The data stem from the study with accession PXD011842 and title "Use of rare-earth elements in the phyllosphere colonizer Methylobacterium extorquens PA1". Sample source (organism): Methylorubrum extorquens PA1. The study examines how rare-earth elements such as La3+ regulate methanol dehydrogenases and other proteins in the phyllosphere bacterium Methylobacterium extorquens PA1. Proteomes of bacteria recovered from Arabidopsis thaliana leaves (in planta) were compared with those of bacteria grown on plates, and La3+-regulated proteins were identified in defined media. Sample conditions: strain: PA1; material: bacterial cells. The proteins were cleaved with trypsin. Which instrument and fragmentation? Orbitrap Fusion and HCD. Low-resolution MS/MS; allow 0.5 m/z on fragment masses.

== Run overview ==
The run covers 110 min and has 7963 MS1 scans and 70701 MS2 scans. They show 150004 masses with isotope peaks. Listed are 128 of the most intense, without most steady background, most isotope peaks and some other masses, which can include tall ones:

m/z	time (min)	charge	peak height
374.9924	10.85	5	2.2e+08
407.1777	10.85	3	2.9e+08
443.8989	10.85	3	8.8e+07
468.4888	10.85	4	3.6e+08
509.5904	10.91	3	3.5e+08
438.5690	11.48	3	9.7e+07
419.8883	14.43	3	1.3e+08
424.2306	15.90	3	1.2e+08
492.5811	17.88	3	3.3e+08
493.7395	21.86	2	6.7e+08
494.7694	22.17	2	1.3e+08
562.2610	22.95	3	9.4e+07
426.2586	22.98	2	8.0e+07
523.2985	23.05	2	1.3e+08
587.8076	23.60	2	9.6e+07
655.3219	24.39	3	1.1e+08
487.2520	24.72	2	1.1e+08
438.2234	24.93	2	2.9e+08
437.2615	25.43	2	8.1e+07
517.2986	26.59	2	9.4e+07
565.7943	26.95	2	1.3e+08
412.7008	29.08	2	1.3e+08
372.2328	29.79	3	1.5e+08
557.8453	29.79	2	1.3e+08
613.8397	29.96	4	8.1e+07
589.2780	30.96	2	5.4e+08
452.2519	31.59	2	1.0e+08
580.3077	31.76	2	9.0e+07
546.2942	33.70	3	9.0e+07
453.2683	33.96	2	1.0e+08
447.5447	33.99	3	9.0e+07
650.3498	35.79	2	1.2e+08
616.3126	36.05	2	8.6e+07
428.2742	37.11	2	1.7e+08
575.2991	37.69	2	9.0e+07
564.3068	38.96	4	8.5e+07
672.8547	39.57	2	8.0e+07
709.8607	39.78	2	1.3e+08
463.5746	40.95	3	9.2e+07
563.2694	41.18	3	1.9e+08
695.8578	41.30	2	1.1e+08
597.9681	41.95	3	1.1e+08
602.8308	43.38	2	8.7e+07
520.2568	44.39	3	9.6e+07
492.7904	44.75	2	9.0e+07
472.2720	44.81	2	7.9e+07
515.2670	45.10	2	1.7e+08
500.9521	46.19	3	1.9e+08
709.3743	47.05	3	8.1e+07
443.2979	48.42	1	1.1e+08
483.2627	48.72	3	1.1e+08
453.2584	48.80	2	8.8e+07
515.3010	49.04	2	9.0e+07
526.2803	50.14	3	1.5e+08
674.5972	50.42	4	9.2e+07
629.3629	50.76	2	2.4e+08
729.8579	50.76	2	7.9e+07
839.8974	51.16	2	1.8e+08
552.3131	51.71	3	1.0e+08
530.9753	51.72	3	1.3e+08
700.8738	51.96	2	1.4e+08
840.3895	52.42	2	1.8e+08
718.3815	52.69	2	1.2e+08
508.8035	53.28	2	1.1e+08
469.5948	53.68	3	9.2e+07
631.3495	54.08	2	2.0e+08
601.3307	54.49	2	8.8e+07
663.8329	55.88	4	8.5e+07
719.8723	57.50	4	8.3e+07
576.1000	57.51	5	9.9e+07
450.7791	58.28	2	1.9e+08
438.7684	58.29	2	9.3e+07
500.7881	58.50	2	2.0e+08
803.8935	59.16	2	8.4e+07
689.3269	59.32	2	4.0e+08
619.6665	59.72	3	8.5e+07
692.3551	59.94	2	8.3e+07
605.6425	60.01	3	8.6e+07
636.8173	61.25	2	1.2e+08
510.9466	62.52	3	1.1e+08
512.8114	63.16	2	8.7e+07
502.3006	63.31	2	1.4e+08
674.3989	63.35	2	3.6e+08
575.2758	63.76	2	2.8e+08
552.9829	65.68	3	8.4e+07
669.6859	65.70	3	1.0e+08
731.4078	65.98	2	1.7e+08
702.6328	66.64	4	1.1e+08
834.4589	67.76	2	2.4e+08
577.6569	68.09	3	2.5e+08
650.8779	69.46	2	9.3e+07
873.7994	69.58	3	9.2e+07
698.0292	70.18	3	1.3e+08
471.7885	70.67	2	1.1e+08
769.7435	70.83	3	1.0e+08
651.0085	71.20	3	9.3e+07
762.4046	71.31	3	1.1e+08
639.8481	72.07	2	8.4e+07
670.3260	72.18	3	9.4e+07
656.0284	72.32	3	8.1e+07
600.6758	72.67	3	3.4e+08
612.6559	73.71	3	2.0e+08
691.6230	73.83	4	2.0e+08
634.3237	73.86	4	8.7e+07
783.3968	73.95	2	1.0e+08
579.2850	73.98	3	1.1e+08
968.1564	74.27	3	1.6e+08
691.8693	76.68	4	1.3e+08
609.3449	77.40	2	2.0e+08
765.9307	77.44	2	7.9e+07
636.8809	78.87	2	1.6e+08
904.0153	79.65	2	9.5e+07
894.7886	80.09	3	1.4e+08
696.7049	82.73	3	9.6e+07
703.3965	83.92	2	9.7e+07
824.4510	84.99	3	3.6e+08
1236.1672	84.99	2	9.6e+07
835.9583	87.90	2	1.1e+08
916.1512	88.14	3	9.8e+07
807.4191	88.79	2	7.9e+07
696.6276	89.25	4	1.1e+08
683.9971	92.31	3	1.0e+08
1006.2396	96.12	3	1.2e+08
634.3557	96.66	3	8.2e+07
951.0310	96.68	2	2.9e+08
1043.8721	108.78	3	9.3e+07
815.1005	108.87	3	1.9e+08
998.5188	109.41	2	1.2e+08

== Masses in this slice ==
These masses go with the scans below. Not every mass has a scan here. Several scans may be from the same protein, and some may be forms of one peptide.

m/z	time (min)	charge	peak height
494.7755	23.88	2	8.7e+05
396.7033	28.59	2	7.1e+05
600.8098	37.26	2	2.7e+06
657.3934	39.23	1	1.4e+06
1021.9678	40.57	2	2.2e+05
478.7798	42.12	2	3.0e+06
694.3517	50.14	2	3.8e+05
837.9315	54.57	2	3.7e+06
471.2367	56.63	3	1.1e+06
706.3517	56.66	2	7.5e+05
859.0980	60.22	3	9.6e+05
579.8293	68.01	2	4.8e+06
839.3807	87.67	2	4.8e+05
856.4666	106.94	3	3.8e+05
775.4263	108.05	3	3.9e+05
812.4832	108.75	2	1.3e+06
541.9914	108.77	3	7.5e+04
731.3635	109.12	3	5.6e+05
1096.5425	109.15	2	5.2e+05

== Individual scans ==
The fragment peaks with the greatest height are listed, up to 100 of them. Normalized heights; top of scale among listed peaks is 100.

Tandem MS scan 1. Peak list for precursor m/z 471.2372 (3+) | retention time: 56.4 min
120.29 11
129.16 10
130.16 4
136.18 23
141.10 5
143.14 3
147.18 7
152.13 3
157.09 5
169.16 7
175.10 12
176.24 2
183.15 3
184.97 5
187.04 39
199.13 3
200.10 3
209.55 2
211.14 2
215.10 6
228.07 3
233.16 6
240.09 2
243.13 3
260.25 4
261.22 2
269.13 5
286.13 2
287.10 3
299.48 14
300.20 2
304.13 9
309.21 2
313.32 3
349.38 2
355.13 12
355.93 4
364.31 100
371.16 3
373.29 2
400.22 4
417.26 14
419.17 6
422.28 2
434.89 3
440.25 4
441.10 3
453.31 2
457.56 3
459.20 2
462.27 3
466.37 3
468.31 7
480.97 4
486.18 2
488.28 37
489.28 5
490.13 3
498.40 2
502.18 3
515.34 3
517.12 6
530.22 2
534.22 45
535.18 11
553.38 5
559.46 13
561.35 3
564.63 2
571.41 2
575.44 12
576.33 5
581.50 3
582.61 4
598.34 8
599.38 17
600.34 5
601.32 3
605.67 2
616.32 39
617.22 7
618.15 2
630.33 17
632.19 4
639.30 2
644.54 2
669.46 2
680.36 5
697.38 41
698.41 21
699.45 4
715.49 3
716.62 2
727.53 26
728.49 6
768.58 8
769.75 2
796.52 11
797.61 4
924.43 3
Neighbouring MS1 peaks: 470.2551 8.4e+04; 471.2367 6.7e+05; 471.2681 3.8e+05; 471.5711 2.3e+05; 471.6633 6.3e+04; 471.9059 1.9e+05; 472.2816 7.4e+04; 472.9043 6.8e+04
Fragment annotation:
ion	m/z
y1 +R	175.10
y3 +LE	417.26
y4 +A	488.28
y5 +Q	616.32
y6 +V	715.49
b3 +RFD	419.17
b4 +D	534.22
b5 +Y	697.38
b7 +VQ	924.43
y5-H2O	598.34
a1	129.16
y2 or b2	304.13
imm(Y)	136.18
y4 isotope	489.28
b4 isotope	535.18
y5 isotope	617.22
b5 isotope	698.41
y6 isotope	716.62
First choice: RFDDYVQALER
Match confidence: confident
Other contenders: none close
Source protein: Glycine--tRNA ligase beta subunit (glyS, B7KUK7, Methylorubrum extorquens)

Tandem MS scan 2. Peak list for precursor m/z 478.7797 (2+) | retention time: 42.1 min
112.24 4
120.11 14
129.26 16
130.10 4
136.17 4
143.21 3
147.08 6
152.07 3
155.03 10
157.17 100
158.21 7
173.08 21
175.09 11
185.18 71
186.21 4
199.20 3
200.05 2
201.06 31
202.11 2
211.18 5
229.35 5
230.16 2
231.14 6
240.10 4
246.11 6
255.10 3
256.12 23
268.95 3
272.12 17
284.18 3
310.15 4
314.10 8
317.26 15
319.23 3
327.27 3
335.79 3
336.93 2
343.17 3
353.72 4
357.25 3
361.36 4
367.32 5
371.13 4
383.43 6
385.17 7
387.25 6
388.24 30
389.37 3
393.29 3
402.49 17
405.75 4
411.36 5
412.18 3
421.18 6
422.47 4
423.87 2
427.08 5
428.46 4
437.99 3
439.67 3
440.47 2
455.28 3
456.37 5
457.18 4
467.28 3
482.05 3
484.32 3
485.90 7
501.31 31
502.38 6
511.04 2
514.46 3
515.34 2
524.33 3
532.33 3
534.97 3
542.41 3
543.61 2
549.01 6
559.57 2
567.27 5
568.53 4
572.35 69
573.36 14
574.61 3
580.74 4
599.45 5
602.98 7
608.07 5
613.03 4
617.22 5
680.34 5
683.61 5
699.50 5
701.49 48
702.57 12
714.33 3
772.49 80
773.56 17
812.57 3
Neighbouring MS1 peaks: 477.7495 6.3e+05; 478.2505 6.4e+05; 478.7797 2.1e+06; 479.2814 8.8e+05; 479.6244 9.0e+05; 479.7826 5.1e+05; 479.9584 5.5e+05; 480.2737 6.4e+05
Fragment annotation:
ion	m/z
y1 +R	175.09
y2 +A	246.11
y3 +A	317.26
y4 +A	388.24
y5 +L	501.31
y6 +A	572.35
y7 +E	701.49
y8 +A	772.49
b2 +AL	185.18
b3 +A	256.12
b4 +E	385.17
y5-NH3	484.32
a2	157.17
a4	357.25
y4 isotope	389.37
y5 isotope	502.38
y6 isotope	573.36
y7 isotope	702.57
y8 isotope	773.56
First choice: ALAEALAAAR
Match confidence: confident
Other contenders: none close
Source protein: Glycine--tRNA ligase beta subunit (glyS, B7KUK7, Methylorubrum extorquens)

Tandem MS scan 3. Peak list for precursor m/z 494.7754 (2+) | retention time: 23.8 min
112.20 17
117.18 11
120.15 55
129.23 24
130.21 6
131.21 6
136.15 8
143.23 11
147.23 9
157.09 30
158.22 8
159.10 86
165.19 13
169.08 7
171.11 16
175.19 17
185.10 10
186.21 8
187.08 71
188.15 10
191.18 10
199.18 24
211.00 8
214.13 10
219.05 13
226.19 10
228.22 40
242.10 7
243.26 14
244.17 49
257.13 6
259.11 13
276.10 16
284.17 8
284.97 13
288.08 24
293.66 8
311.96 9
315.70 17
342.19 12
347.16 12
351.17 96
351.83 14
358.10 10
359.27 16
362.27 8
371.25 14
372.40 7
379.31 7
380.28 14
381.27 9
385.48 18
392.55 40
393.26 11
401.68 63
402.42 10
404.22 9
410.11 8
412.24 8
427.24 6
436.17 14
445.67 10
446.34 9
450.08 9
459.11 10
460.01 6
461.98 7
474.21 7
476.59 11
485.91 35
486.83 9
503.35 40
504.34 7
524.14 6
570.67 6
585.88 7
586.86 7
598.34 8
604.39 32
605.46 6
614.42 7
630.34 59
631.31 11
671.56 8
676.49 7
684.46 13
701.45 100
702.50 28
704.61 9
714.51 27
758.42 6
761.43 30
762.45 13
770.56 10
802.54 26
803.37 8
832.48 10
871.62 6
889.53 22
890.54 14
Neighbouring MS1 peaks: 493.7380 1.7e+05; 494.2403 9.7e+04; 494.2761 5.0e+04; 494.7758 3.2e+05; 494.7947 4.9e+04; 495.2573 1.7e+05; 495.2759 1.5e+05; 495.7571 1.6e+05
Fragment annotation:
ion	m/z
y1 +R	175.19
y3 +IA	359.27
y4 +S	446.34
y5 +G	503.35
y6 +T	604.39
y7 +P	701.45
y7^2	351.17
y8 +T	802.54
y8^2	401.68
b2 +SV	187.08
b3 +T	288.08
b7	630.34
y1-H2O	157.09
y2-H2O	228.22
b2-H2O	169.08
a2	159.10
precursor-H2O^2	485.91
y5 isotope	504.34
y6 isotope	605.46
b7 isotope	631.31
y7 isotope	702.50
y8 isotope	803.37
First choice: SVTPTGSIAR
Match confidence: confident
Other contenders: none close
Source protein: Glycosyltransferase (KEC54_08020, A0AAX3WLT2, Methylorubrum extorquens)

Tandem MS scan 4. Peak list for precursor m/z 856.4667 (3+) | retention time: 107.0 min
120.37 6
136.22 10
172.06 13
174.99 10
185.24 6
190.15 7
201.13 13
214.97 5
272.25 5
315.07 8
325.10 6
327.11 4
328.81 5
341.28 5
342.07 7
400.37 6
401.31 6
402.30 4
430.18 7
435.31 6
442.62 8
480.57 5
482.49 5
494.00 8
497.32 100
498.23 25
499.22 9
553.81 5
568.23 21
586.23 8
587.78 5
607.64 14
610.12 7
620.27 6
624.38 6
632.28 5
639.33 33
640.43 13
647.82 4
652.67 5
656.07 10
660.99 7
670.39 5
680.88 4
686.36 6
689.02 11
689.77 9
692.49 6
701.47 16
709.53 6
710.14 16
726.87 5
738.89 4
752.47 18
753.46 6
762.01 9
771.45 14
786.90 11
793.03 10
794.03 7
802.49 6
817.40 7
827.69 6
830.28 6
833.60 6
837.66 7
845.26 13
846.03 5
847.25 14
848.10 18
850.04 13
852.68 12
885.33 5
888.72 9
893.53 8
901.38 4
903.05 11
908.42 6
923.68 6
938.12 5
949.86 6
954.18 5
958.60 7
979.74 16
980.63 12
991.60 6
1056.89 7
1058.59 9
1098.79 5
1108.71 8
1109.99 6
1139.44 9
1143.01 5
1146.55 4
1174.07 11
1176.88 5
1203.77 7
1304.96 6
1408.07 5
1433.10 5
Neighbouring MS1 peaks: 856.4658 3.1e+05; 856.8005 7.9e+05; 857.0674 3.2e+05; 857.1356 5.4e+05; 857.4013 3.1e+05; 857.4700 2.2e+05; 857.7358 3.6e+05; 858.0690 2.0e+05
Fragment annotation:
ion	m/z
y4	497.32
y6 +AA	639.33
y7 +L	752.47
y10 +GGI	979.74
y13^2 +EVL	660.99
b3 +DKA	315.07
b6 +LAS	586.23
b13^2	624.38
b14^2 +E	689.02
y5 or b6-H2O	568.23
imm(Y)	136.22
y4 isotope	498.23
y6 isotope	640.43
y7 isotope	753.46
y10 isotope	980.63
First choice: DKALASYGLDAAAEVLGGILAAPPQR
Match confidence: confident
Other contenders: none close
Source protein: Glycosyltransferase (KEC54_08020, A0AAX3WLT2, Methylorubrum extorquens)

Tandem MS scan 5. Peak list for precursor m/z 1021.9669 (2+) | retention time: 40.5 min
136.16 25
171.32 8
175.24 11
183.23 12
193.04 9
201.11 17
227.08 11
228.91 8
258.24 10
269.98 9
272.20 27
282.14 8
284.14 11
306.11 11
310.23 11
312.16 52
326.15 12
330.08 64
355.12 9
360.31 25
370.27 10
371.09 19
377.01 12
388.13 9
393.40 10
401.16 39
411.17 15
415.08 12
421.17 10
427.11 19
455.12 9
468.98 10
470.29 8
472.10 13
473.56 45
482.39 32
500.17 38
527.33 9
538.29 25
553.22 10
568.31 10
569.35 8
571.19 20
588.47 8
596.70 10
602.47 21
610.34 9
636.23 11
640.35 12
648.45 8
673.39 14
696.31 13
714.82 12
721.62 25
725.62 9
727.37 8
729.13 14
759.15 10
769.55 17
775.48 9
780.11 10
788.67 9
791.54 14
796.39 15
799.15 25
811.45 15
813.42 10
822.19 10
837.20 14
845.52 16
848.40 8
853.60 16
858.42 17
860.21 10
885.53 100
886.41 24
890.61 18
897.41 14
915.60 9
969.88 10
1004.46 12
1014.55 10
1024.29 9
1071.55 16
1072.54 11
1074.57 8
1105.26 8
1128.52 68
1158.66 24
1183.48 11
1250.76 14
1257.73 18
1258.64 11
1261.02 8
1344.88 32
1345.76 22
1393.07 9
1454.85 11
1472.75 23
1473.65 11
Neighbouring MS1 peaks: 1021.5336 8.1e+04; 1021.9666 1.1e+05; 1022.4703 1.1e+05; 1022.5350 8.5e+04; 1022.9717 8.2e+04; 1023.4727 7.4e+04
Fragment annotation:
ion	m/z
y1 +R	175.24
y3 +NA	360.31
y4 +L	473.56
y5 +E	602.47
y6 +A	673.39
y7 +D	788.67
y8 +P	885.53
y9 +E	1014.55
y10 +G	1071.55
y11 +G	1128.52
y12 +E	1257.73
y13 +S	1344.88
y14 +Q	1472.75
b2 +EA	201.11
b3 +E	330.08
b5 +VA	500.17
b6 +A	571.19
b9 +QSE	915.60
b12 +GGE	1158.66
b2-H2O	183.23
b3-H2O	312.16
b4-H2O	411.17
b5-H2O	482.39
b6-H2O	553.22
b8-NH3	769.55
b9-H2O	897.41
a4	401.16
y8 isotope	886.41
y10 isotope	1072.54
y12 isotope	1258.64
y13 isotope	1345.76
y14 isotope	1473.65
First choice: EAEVAAQSEGGEPDAELNAR
Match confidence: confident
Other contenders: none close
Source protein: Alpha-2-macroglobulin family protein (KEC54_08140, A0AAX3WL24, Methylorubrum extorquens)

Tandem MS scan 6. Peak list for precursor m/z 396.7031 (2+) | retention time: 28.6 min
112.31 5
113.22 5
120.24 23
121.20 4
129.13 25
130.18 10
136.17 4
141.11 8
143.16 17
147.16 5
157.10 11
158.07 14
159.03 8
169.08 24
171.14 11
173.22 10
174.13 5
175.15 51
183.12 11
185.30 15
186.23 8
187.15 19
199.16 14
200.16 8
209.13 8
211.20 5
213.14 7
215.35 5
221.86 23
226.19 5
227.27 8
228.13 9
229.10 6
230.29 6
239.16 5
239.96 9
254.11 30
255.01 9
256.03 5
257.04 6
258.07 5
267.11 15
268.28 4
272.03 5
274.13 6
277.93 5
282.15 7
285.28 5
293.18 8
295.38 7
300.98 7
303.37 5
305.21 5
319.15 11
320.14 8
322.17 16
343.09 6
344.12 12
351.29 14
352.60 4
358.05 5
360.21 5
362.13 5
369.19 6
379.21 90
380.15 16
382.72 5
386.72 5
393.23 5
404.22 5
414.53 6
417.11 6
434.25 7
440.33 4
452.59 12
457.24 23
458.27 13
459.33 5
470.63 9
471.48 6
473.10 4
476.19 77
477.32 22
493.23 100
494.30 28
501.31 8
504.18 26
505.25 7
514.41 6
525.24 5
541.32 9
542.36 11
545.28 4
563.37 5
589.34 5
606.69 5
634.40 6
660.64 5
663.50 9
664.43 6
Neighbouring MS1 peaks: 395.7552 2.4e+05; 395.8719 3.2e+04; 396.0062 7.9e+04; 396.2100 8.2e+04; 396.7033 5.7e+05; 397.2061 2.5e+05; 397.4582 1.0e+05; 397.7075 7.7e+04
Fragment annotation:
ion	m/z
y1 +R	175.15
y2 +F	322.17
y3 +G	379.21
y4 +N	493.23
y6 +GI	663.50
b2 +EG	187.15
y1-H2O	157.10
y1-NH3	158.07
y2-NH3	305.21
y4-NH3	476.19
y5-NH3	589.34
b2-H2O	169.08
b3-H2O	282.15
y3 isotope	380.15
y4-NH3 isotope	477.32
y4 isotope	494.30
First choice: EGINGFR
Match confidence: probable
Other contenders: none close
Source protein: Glycosyltransferase (KEC54_08020, A0AAX3WLT2, Methylorubrum extorquens)

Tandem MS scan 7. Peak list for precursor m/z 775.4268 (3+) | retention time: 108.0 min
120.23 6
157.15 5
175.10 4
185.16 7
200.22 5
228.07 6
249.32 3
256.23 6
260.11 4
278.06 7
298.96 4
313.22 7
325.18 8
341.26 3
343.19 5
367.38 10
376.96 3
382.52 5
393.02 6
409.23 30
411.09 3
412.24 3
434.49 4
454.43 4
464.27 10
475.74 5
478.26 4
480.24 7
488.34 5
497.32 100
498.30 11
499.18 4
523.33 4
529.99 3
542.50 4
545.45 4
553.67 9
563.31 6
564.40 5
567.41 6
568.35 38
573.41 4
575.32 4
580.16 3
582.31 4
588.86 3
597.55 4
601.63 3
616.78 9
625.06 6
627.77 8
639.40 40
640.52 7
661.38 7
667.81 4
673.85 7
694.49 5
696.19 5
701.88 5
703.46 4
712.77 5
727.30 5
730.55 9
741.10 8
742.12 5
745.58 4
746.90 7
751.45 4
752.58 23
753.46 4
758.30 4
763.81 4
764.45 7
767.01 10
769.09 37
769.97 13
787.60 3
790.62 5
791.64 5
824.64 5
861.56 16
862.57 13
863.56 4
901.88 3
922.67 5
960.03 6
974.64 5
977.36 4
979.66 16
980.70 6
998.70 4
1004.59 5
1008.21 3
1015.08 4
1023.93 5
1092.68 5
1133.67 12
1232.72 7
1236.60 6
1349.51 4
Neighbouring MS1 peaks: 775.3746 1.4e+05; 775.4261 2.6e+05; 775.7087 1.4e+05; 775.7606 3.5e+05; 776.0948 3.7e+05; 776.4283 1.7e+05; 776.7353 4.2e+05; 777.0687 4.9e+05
Against scan 4, the neutral mass is about 243.12 Da lighter. Recurring here: scan 4's y4, y6, y7 and y10. Shifted by that mass: that scan's b6 to 343.19 (b4 here).
Fragment annotation:
ion	m/z
y1 +R	175.10
y4 +PPQ	497.32
y5 +A	568.35
y6 +A	639.40
y7 +L	752.58
y9 +GI	922.67
y10 +G	979.66
y11 +L	1092.68
b2 +AL	185.16
b3 +A	256.23
b4 +S	343.19
b6 +YG	563.31
b11	1004.59
b12 +E	1133.67
b13 +V	1232.72
b13^2	616.78
b15^2 +LG	701.88
b16^2 +G	730.55
b5-H2O	488.34
precursor-H2O^3	769.09
y4 isotope	498.30
y6 isotope	640.52
y7 isotope	753.46
y10 isotope	980.70
First choice: ALASYGLDAAAEVLGGILAAPPQR
Match confidence: confident
Other contenders: none close
Source protein: Glycosyltransferase (KEC54_08020, A0AAX3WLT2, Methylorubrum extorquens)

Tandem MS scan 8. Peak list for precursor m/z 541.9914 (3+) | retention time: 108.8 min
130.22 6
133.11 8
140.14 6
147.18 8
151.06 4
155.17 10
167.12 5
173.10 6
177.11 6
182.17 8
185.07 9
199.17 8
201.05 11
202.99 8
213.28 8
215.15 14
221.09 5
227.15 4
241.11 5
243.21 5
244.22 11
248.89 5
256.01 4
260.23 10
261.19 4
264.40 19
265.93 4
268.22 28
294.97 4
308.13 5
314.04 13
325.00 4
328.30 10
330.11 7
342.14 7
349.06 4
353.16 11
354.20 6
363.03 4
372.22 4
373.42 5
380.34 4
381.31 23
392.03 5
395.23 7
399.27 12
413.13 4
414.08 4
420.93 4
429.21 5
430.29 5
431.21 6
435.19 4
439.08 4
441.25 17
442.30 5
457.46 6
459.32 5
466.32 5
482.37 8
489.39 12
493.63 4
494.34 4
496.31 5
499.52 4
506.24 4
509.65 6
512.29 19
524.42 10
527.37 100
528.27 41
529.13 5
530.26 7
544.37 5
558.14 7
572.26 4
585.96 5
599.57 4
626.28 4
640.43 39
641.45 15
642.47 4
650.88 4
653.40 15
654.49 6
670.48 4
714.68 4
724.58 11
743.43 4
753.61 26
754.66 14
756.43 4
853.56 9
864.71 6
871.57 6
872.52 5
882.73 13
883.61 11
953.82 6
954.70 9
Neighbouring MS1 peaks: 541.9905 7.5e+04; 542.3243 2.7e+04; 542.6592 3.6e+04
Fragment annotation:
ion	m/z
y1 +K	147.18
y2 +I	260.23
y5 +PGI	527.37
y5^2	264.40
y6 +L	640.43
y7 +I	753.61
y8 +E	882.73
b4	459.32
b8	871.57
y2-NH3	243.21
b4-H2O	441.25
b6-H2O	653.40
b4-H2O isotope	442.30
y5 isotope	528.27
y6 isotope	641.45
b6-H2O isotope	654.49
y7 isotope	754.66
First choice: ETLDVLAEILPGIIK
Match confidence: confident
Other contenders: none close
Source protein: Glycine--tRNA ligase beta subunit (glyS, B7KUK7, Methylorubrum extorquens)

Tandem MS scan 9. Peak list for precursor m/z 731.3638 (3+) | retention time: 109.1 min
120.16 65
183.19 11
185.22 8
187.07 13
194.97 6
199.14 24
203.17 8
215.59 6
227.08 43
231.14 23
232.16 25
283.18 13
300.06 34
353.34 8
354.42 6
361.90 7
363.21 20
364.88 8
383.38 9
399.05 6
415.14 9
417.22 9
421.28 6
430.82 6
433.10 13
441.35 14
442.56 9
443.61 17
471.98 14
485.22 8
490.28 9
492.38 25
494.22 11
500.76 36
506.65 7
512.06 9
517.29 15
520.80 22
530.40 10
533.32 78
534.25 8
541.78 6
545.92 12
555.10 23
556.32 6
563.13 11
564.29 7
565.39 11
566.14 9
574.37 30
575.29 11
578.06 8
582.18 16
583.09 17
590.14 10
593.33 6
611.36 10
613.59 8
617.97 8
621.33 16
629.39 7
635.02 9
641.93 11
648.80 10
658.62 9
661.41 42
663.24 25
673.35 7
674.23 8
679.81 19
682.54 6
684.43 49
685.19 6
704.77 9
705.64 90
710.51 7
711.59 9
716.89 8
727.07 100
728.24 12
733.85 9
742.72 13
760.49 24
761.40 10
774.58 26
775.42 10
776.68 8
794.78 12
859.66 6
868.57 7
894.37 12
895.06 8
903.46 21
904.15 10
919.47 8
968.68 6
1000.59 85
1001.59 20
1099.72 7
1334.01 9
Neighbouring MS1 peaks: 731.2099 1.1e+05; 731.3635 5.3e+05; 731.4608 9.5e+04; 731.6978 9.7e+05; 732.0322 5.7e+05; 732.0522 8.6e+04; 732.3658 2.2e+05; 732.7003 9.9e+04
Fragment annotation:
ion	m/z
y2 +GR	232.16
y3 +M	363.21
y5 +GL	533.32
y6 +Q	661.41
y7 +L	774.58
y8 +E	903.46
y9 +P	1000.59
y9^2	500.76
y10^2 +F	574.37
y13^2 +VGE	716.89
b2 +AD	187.07
b3 +L	300.06
b6 +VTE	629.39
b7 +M	760.49
b6-H2O	611.36
imm(F)	120.16
y5 isotope	534.25
b7 isotope	761.40
y7 isotope	775.42
y9 isotope	1001.59
First choice: ADLVTEMVGEFPELQGLMGR
Match confidence: confident
Other contenders: none close
Source protein: Glycine--tRNA ligase beta subunit (glyS, B7KUK7, Methylorubrum extorquens)

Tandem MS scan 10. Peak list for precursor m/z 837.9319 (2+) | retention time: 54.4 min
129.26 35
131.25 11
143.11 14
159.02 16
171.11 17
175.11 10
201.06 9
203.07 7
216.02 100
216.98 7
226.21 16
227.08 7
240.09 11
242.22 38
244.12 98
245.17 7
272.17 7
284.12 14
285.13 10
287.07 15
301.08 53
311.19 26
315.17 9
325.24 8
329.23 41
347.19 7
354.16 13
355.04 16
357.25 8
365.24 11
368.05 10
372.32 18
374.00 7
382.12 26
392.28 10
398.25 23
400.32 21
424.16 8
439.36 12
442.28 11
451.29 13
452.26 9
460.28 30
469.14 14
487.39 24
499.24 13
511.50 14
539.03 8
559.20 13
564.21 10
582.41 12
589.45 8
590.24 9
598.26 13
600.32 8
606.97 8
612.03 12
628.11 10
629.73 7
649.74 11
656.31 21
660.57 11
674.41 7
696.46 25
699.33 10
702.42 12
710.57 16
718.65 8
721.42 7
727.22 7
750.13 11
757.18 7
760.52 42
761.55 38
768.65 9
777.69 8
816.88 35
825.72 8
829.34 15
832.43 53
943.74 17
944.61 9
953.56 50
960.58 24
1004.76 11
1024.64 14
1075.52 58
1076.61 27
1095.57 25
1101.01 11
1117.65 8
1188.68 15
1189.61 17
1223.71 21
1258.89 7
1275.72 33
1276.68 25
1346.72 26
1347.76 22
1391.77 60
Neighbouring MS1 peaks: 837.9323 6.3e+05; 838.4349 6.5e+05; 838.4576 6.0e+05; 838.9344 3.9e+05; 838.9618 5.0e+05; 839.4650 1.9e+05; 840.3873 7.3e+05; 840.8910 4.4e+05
Fragment annotation:
ion	m/z
y2 +PK	244.12
y4 +TD	460.28
y5 +V	559.20
y8 +ATT	832.43
y9 +Q	960.58
y10 +D	1075.52
y11 +L	1188.68
y12 +S	1275.72
y13 +A	1346.72
b2 +SA	159.02
b3 +G	216.02
b4 +L	329.23
b5 +A	400.32
b6 +S	487.39
b7 +L	600.32
y1-H2O	129.26
y2-H2O	226.21
y4-H2O	442.28
y14-H2O^2	721.42
b4-H2O	311.19
b7-H2O	582.41
a5	372.32
y10 isotope	1076.61
y12 isotope	1276.68
y13 isotope	1347.76
First choice: SAGLASLDQATTVTDPK
Match confidence: confident
Other contenders: none close
Source protein: Glycine--tRNA ligase beta subunit (glyS, B7KUK7, Methylorubrum extorquens)

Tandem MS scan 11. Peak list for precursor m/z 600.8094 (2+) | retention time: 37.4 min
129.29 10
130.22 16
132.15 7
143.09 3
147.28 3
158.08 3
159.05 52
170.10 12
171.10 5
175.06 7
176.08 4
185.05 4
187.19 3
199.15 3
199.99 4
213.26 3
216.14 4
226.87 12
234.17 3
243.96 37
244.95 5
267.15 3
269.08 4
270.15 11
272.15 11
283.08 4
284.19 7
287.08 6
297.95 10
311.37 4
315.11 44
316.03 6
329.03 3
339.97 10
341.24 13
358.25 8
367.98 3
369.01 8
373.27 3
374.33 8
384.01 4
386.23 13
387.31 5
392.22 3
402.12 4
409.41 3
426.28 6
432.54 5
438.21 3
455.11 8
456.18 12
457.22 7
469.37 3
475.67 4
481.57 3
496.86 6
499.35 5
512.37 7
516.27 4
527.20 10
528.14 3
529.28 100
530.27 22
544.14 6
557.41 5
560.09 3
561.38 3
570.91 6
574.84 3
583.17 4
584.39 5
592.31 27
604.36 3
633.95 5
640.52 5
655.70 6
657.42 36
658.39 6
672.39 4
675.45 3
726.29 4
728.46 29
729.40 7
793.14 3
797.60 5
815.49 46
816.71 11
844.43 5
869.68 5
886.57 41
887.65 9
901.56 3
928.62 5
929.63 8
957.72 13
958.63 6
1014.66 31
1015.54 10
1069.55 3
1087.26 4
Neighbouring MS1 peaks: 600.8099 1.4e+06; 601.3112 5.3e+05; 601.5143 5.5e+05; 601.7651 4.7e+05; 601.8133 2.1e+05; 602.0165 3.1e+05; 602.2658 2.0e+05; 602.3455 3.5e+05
Fragment annotation:
ion	m/z
y1 +R	175.06
y5	529.28
y6 +Q	657.42
y7 +A	728.46
y8 +S	815.49
y9 +A	886.57
y10 +A	957.72
y11 +G	1014.66
b2 +WG	243.96
b3 +A	315.11
b4 +A	386.23
b7 +SAQ	672.39
y2-H2O	270.15
y5-NH3	512.37
a2	216.14
y5 isotope	530.27
y6 isotope	658.39
y7 isotope	729.40
y9 isotope	887.65
y10 isotope	958.63
y11 isotope	1015.54
First choice: WGAASAQPGSLR
Match confidence: confident
Other contenders: none close
Source protein: Glycine--tRNA ligase beta subunit (glyS, B7KUK7, Methylorubrum extorquens)

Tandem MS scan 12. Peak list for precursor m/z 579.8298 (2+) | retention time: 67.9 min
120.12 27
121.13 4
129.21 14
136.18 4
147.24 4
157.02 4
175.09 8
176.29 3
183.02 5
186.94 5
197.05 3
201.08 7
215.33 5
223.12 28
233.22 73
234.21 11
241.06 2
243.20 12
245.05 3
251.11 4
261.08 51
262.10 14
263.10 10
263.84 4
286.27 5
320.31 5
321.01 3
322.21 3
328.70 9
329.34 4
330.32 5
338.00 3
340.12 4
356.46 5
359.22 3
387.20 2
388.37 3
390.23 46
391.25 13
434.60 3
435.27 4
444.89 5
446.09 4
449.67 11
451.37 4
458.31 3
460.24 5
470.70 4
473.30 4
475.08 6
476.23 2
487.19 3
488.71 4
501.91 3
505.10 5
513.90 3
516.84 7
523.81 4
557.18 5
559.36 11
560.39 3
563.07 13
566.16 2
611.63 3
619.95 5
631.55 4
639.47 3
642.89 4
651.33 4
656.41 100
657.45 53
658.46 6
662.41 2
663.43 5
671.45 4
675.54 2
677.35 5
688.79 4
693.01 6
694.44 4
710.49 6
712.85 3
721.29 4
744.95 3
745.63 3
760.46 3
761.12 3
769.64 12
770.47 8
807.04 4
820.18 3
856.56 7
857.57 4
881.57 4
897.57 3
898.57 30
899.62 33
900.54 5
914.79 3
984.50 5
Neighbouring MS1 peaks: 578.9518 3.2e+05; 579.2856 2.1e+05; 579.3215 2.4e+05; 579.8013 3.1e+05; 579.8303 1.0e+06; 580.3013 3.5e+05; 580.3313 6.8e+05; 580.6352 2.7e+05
Fragment annotation:
ion	m/z
y1 +R	175.09
y3 +AI	359.22
y5 +AE	559.36
y6 +P	656.41
y6^2	328.70
y7 +I	769.64
y8 +E	898.57
y8^2	449.67
b2 +FL	261.08
b3 +E	390.23
b6 +IPA	671.45
b9 +EAI	984.50
b2-H2O	243.20
a2	233.22
b3 isotope	391.25
y5 isotope	560.39
y6 isotope	657.45
First choice: FLEIPAEAIR
Match confidence: confident
Other contenders: none close
Source protein: Glycine--tRNA ligase beta subunit (glyS, B7KUK7, Methylorubrum extorquens)

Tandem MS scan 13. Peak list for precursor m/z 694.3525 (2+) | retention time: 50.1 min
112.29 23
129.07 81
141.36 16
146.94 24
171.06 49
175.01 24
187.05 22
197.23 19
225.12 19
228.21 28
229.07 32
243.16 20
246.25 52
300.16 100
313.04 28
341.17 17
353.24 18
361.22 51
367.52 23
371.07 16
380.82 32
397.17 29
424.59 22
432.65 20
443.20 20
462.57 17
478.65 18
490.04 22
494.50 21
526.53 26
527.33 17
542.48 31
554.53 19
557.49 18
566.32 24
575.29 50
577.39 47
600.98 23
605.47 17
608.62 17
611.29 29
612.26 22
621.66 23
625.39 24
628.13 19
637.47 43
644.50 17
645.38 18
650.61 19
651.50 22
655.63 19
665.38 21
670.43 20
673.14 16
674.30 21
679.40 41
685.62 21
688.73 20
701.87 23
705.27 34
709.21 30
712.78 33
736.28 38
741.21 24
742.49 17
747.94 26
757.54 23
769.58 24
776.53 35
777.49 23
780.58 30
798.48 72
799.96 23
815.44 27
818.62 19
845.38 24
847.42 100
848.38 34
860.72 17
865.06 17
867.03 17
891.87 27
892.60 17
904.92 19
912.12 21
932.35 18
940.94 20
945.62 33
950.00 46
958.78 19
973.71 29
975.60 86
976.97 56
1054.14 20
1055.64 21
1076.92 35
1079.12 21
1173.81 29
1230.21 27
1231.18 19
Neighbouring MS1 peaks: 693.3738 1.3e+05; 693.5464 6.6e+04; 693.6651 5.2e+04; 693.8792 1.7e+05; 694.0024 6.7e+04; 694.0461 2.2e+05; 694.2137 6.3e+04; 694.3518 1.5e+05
Fragment annotation:
ion	m/z
y1 +R	175.01
y2 +W	361.22
y4 +SE	577.39
y5 +Q	705.27
y6 +A	776.53
y7 +A	847.42
y8 +Q	975.60
b2 +LG	171.06
b3 +E	300.16
b7-H2O	665.38
precursor-H2O^2	685.62
y6 isotope	777.49
y7 isotope	848.38
First choice: LGEIQAAQSEWR
Match confidence: confident
Other contenders: none close
Source protein: Alpha-2-macroglobulin family protein (KEC54_08140, A0AAX3WL24, Methylorubrum extorquens)

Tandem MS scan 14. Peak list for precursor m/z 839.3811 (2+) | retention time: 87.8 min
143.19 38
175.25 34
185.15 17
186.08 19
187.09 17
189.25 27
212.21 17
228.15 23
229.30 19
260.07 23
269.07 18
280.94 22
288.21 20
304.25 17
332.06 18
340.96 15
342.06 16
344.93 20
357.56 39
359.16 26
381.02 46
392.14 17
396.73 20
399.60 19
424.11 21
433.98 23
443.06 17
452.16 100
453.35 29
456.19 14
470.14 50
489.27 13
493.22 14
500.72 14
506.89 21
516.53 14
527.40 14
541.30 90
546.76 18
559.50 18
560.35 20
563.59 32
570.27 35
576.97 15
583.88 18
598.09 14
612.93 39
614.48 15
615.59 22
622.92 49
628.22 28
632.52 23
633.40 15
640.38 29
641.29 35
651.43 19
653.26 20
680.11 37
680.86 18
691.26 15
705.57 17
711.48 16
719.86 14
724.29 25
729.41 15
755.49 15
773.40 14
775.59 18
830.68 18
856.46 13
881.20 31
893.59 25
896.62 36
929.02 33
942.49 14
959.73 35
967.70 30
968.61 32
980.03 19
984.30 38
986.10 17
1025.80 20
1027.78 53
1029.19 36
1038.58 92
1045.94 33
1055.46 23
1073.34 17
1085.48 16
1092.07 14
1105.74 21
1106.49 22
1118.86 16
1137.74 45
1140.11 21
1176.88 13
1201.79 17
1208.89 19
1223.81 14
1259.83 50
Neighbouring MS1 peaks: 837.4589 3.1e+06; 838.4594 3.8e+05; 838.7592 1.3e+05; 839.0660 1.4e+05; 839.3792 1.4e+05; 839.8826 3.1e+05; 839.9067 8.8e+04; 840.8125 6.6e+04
Fragment annotation:
ion	m/z
y1 +R	175.25
y8	896.62
y9 +A	967.70
y10 +A	1038.58
y11 +V	1137.74
b5	470.14
b6 +A	541.30
b7 +V	640.38
b8 +A	711.48
y2-H2O	288.21
b5-H2O	452.16
b10-H2O	893.59
precursor-H2O^2	830.68
First choice: [Gln->pyro-Glu]-QEASAAVAAEDFAGAMR
Match confidence: confident
Other contenders: none close
Source protein: Glycine--tRNA ligase beta subunit (glyS, B7KUK7, Methylorubrum extorquens)

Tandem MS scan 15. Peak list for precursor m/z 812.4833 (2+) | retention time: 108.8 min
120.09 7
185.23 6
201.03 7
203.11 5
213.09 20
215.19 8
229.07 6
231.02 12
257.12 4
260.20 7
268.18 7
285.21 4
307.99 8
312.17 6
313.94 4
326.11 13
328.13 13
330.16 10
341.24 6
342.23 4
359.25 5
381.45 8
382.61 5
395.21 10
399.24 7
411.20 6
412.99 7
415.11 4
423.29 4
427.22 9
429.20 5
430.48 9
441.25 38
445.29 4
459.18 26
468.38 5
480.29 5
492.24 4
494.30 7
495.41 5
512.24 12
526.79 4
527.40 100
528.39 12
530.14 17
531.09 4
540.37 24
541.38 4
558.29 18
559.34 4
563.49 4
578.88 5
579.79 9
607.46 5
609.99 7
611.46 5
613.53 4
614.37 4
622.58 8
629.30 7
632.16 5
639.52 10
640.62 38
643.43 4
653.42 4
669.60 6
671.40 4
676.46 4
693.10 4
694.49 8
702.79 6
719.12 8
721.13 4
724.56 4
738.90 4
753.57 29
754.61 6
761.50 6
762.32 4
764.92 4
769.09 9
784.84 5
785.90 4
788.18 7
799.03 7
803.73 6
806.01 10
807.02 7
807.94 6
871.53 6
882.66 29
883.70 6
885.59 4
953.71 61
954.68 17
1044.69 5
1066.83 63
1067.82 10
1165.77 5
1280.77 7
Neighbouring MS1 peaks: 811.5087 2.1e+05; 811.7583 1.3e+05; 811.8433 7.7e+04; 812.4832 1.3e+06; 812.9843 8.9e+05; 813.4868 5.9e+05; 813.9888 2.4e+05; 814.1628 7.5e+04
Same neutral mass as scan 8, in a different charge state and at about the same time. Shared peaks include that scan's b4, b8, y2, y5, y6, y7 and y8.
Fragment annotation:
ion	m/z
y2 +IK	260.20
y4 +GI	430.48
y5 +P	527.40
y6 +L	640.62
y7 +I	753.57
y8 +E	882.66
y9 +A	953.71
y10 +L	1066.83
y11 +V	1165.77
y12 +D	1280.77
b2 +ET	231.02
b4 +LD	459.18
b5 +V	558.29
b6 +L	671.40
b8 +AE	871.53
y6-H2O	622.58
b2-H2O	213.09
b3-H2O	326.11
b4-H2O	441.25
b5-H2O	540.37
b6-H2O	653.42
b7-H2O	724.56
a2	203.11
a5	530.14
a6	643.43
y5 isotope	528.39
b5-H2O isotope	541.38
b5 isotope	559.34
y7 isotope	754.61
y8 isotope	883.70
y9 isotope	954.68
y10 isotope	1067.82
First choice: ETLDVLAEILPGIIK
Match confidence: confident
Other contenders: none close
Source protein: Glycine--tRNA ligase beta subunit (glyS, B7KUK7, Methylorubrum extorquens)

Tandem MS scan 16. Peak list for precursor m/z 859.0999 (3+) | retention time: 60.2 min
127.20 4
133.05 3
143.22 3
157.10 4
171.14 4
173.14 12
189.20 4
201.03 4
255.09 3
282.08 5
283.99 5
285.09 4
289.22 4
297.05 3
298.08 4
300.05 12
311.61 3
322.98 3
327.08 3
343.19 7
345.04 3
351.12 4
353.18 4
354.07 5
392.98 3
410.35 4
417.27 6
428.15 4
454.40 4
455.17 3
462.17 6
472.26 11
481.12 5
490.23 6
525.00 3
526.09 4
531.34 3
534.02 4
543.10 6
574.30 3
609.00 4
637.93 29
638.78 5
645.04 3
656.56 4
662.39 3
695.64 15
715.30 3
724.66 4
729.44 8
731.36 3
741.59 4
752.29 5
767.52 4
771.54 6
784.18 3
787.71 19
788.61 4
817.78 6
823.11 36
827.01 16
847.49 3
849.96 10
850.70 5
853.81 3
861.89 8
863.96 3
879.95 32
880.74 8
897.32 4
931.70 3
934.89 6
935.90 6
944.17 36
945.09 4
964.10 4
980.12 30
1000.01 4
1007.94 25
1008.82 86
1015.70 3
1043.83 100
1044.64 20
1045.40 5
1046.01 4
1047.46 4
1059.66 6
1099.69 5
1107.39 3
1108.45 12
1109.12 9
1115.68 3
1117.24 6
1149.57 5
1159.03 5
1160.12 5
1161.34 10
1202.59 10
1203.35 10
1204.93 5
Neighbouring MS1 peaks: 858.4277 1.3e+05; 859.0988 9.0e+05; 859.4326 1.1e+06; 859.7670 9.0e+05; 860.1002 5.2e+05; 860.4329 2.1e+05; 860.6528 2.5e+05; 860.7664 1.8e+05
Fragment annotation:
ion	m/z
y11	1047.46
y13^2 +AR	637.93
y14^2 +D	695.64
y16^2 +AL	787.71
y17^2 +A	823.11
y18^2 +L	879.95
y19^2 +E	944.17
y21^2 +GA	1007.94
y22^2 +A	1043.83
y23^2 +E	1108.45
y25^2 +ST	1202.59
b2 +AT	173.14
b5 +STE	490.23
b4-H2O	343.19
b5-H2O	472.26
First choice: ATSTEAGAELAALDARPSATAAGSVMR
Match confidence: confident
Other contenders: none close
Source protein: Glycosyltransferase (KEC54_08020, A0AAX3WLT2, Methylorubrum extorquens)

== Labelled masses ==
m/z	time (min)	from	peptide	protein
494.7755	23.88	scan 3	SVTPTGSIAR	Glycosyltransferase (A0AAX3WLT2)
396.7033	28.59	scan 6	EGINGFR	Glycosyltransferase (A0AAX3WLT2)
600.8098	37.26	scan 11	WGAASAQPGSLR	glyS
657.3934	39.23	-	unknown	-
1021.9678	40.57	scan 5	EAEVAAQSEGGEPDAELNAR	Alpha-2-macroglobulin family protein (A0AAX3WL24)
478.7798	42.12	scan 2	ALAEALAAAR	glyS
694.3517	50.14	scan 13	LGEIQAAQSEWR	Alpha-2-macroglobulin family protein (A0AAX3WL24)
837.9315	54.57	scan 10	SAGLASLDQATTVTDPK	glyS
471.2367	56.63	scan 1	RFDDYVQALER	glyS
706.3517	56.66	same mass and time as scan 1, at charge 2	RFDDYVQALER	glyS
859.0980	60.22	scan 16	ATSTEAGAELAALDARPSATAAGSVMR	Glycosyltransferase (A0AAX3WLT2)
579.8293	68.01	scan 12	FLEIPAEAIR	glyS
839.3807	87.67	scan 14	[Gln->pyro-Glu]-QEASAAVAAEDFAGAMR	glyS
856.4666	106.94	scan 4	DKALASYGLDAAAEVLGGILAAPPQR	Glycosyltransferase (A0AAX3WLT2)
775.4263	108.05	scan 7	ALASYGLDAAAEVLGGILAAPPQR	Glycosyltransferase (A0AAX3WLT2)
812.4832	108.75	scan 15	ETLDVLAEILPGIIK	glyS
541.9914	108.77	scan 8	ETLDVLAEILPGIIK	glyS
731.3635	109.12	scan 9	ADLVTEMVGEFPELQGLMGR	glyS
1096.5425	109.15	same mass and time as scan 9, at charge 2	ADLVTEMVGEFPELQGLMGR	glyS

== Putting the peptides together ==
- Scans 1, 2, 8, 9, 10, 11, 12, 14 and 15: 8 peptides of Glycine--tRNA ligase beta subunit (glyS, B7KUK7, Methylorubrum extorquens). These scans cover residues 88-104, 119-133, 143-154, 204-214, 271-280, 399-418 and 619-645 of its 696 residues.
- Scans 3, 4, 6, 7 and 16: 5 peptides of Glycosyltransferase (KEC54_08020, A0AAX3WLT2, Methylorubrum extorquens). These scans cover residues 810-835, 848-874, 1041-1050 and 1218-1224 of its 1296 residues.
- Scans 5 and 13: 2 peptides of Alpha-2-macroglobulin family protein (KEC54_08140, A0AAX3WL24, Methylorubrum extorquens). These scans cover residues 79-98 and 165-176 of its 1768 residues.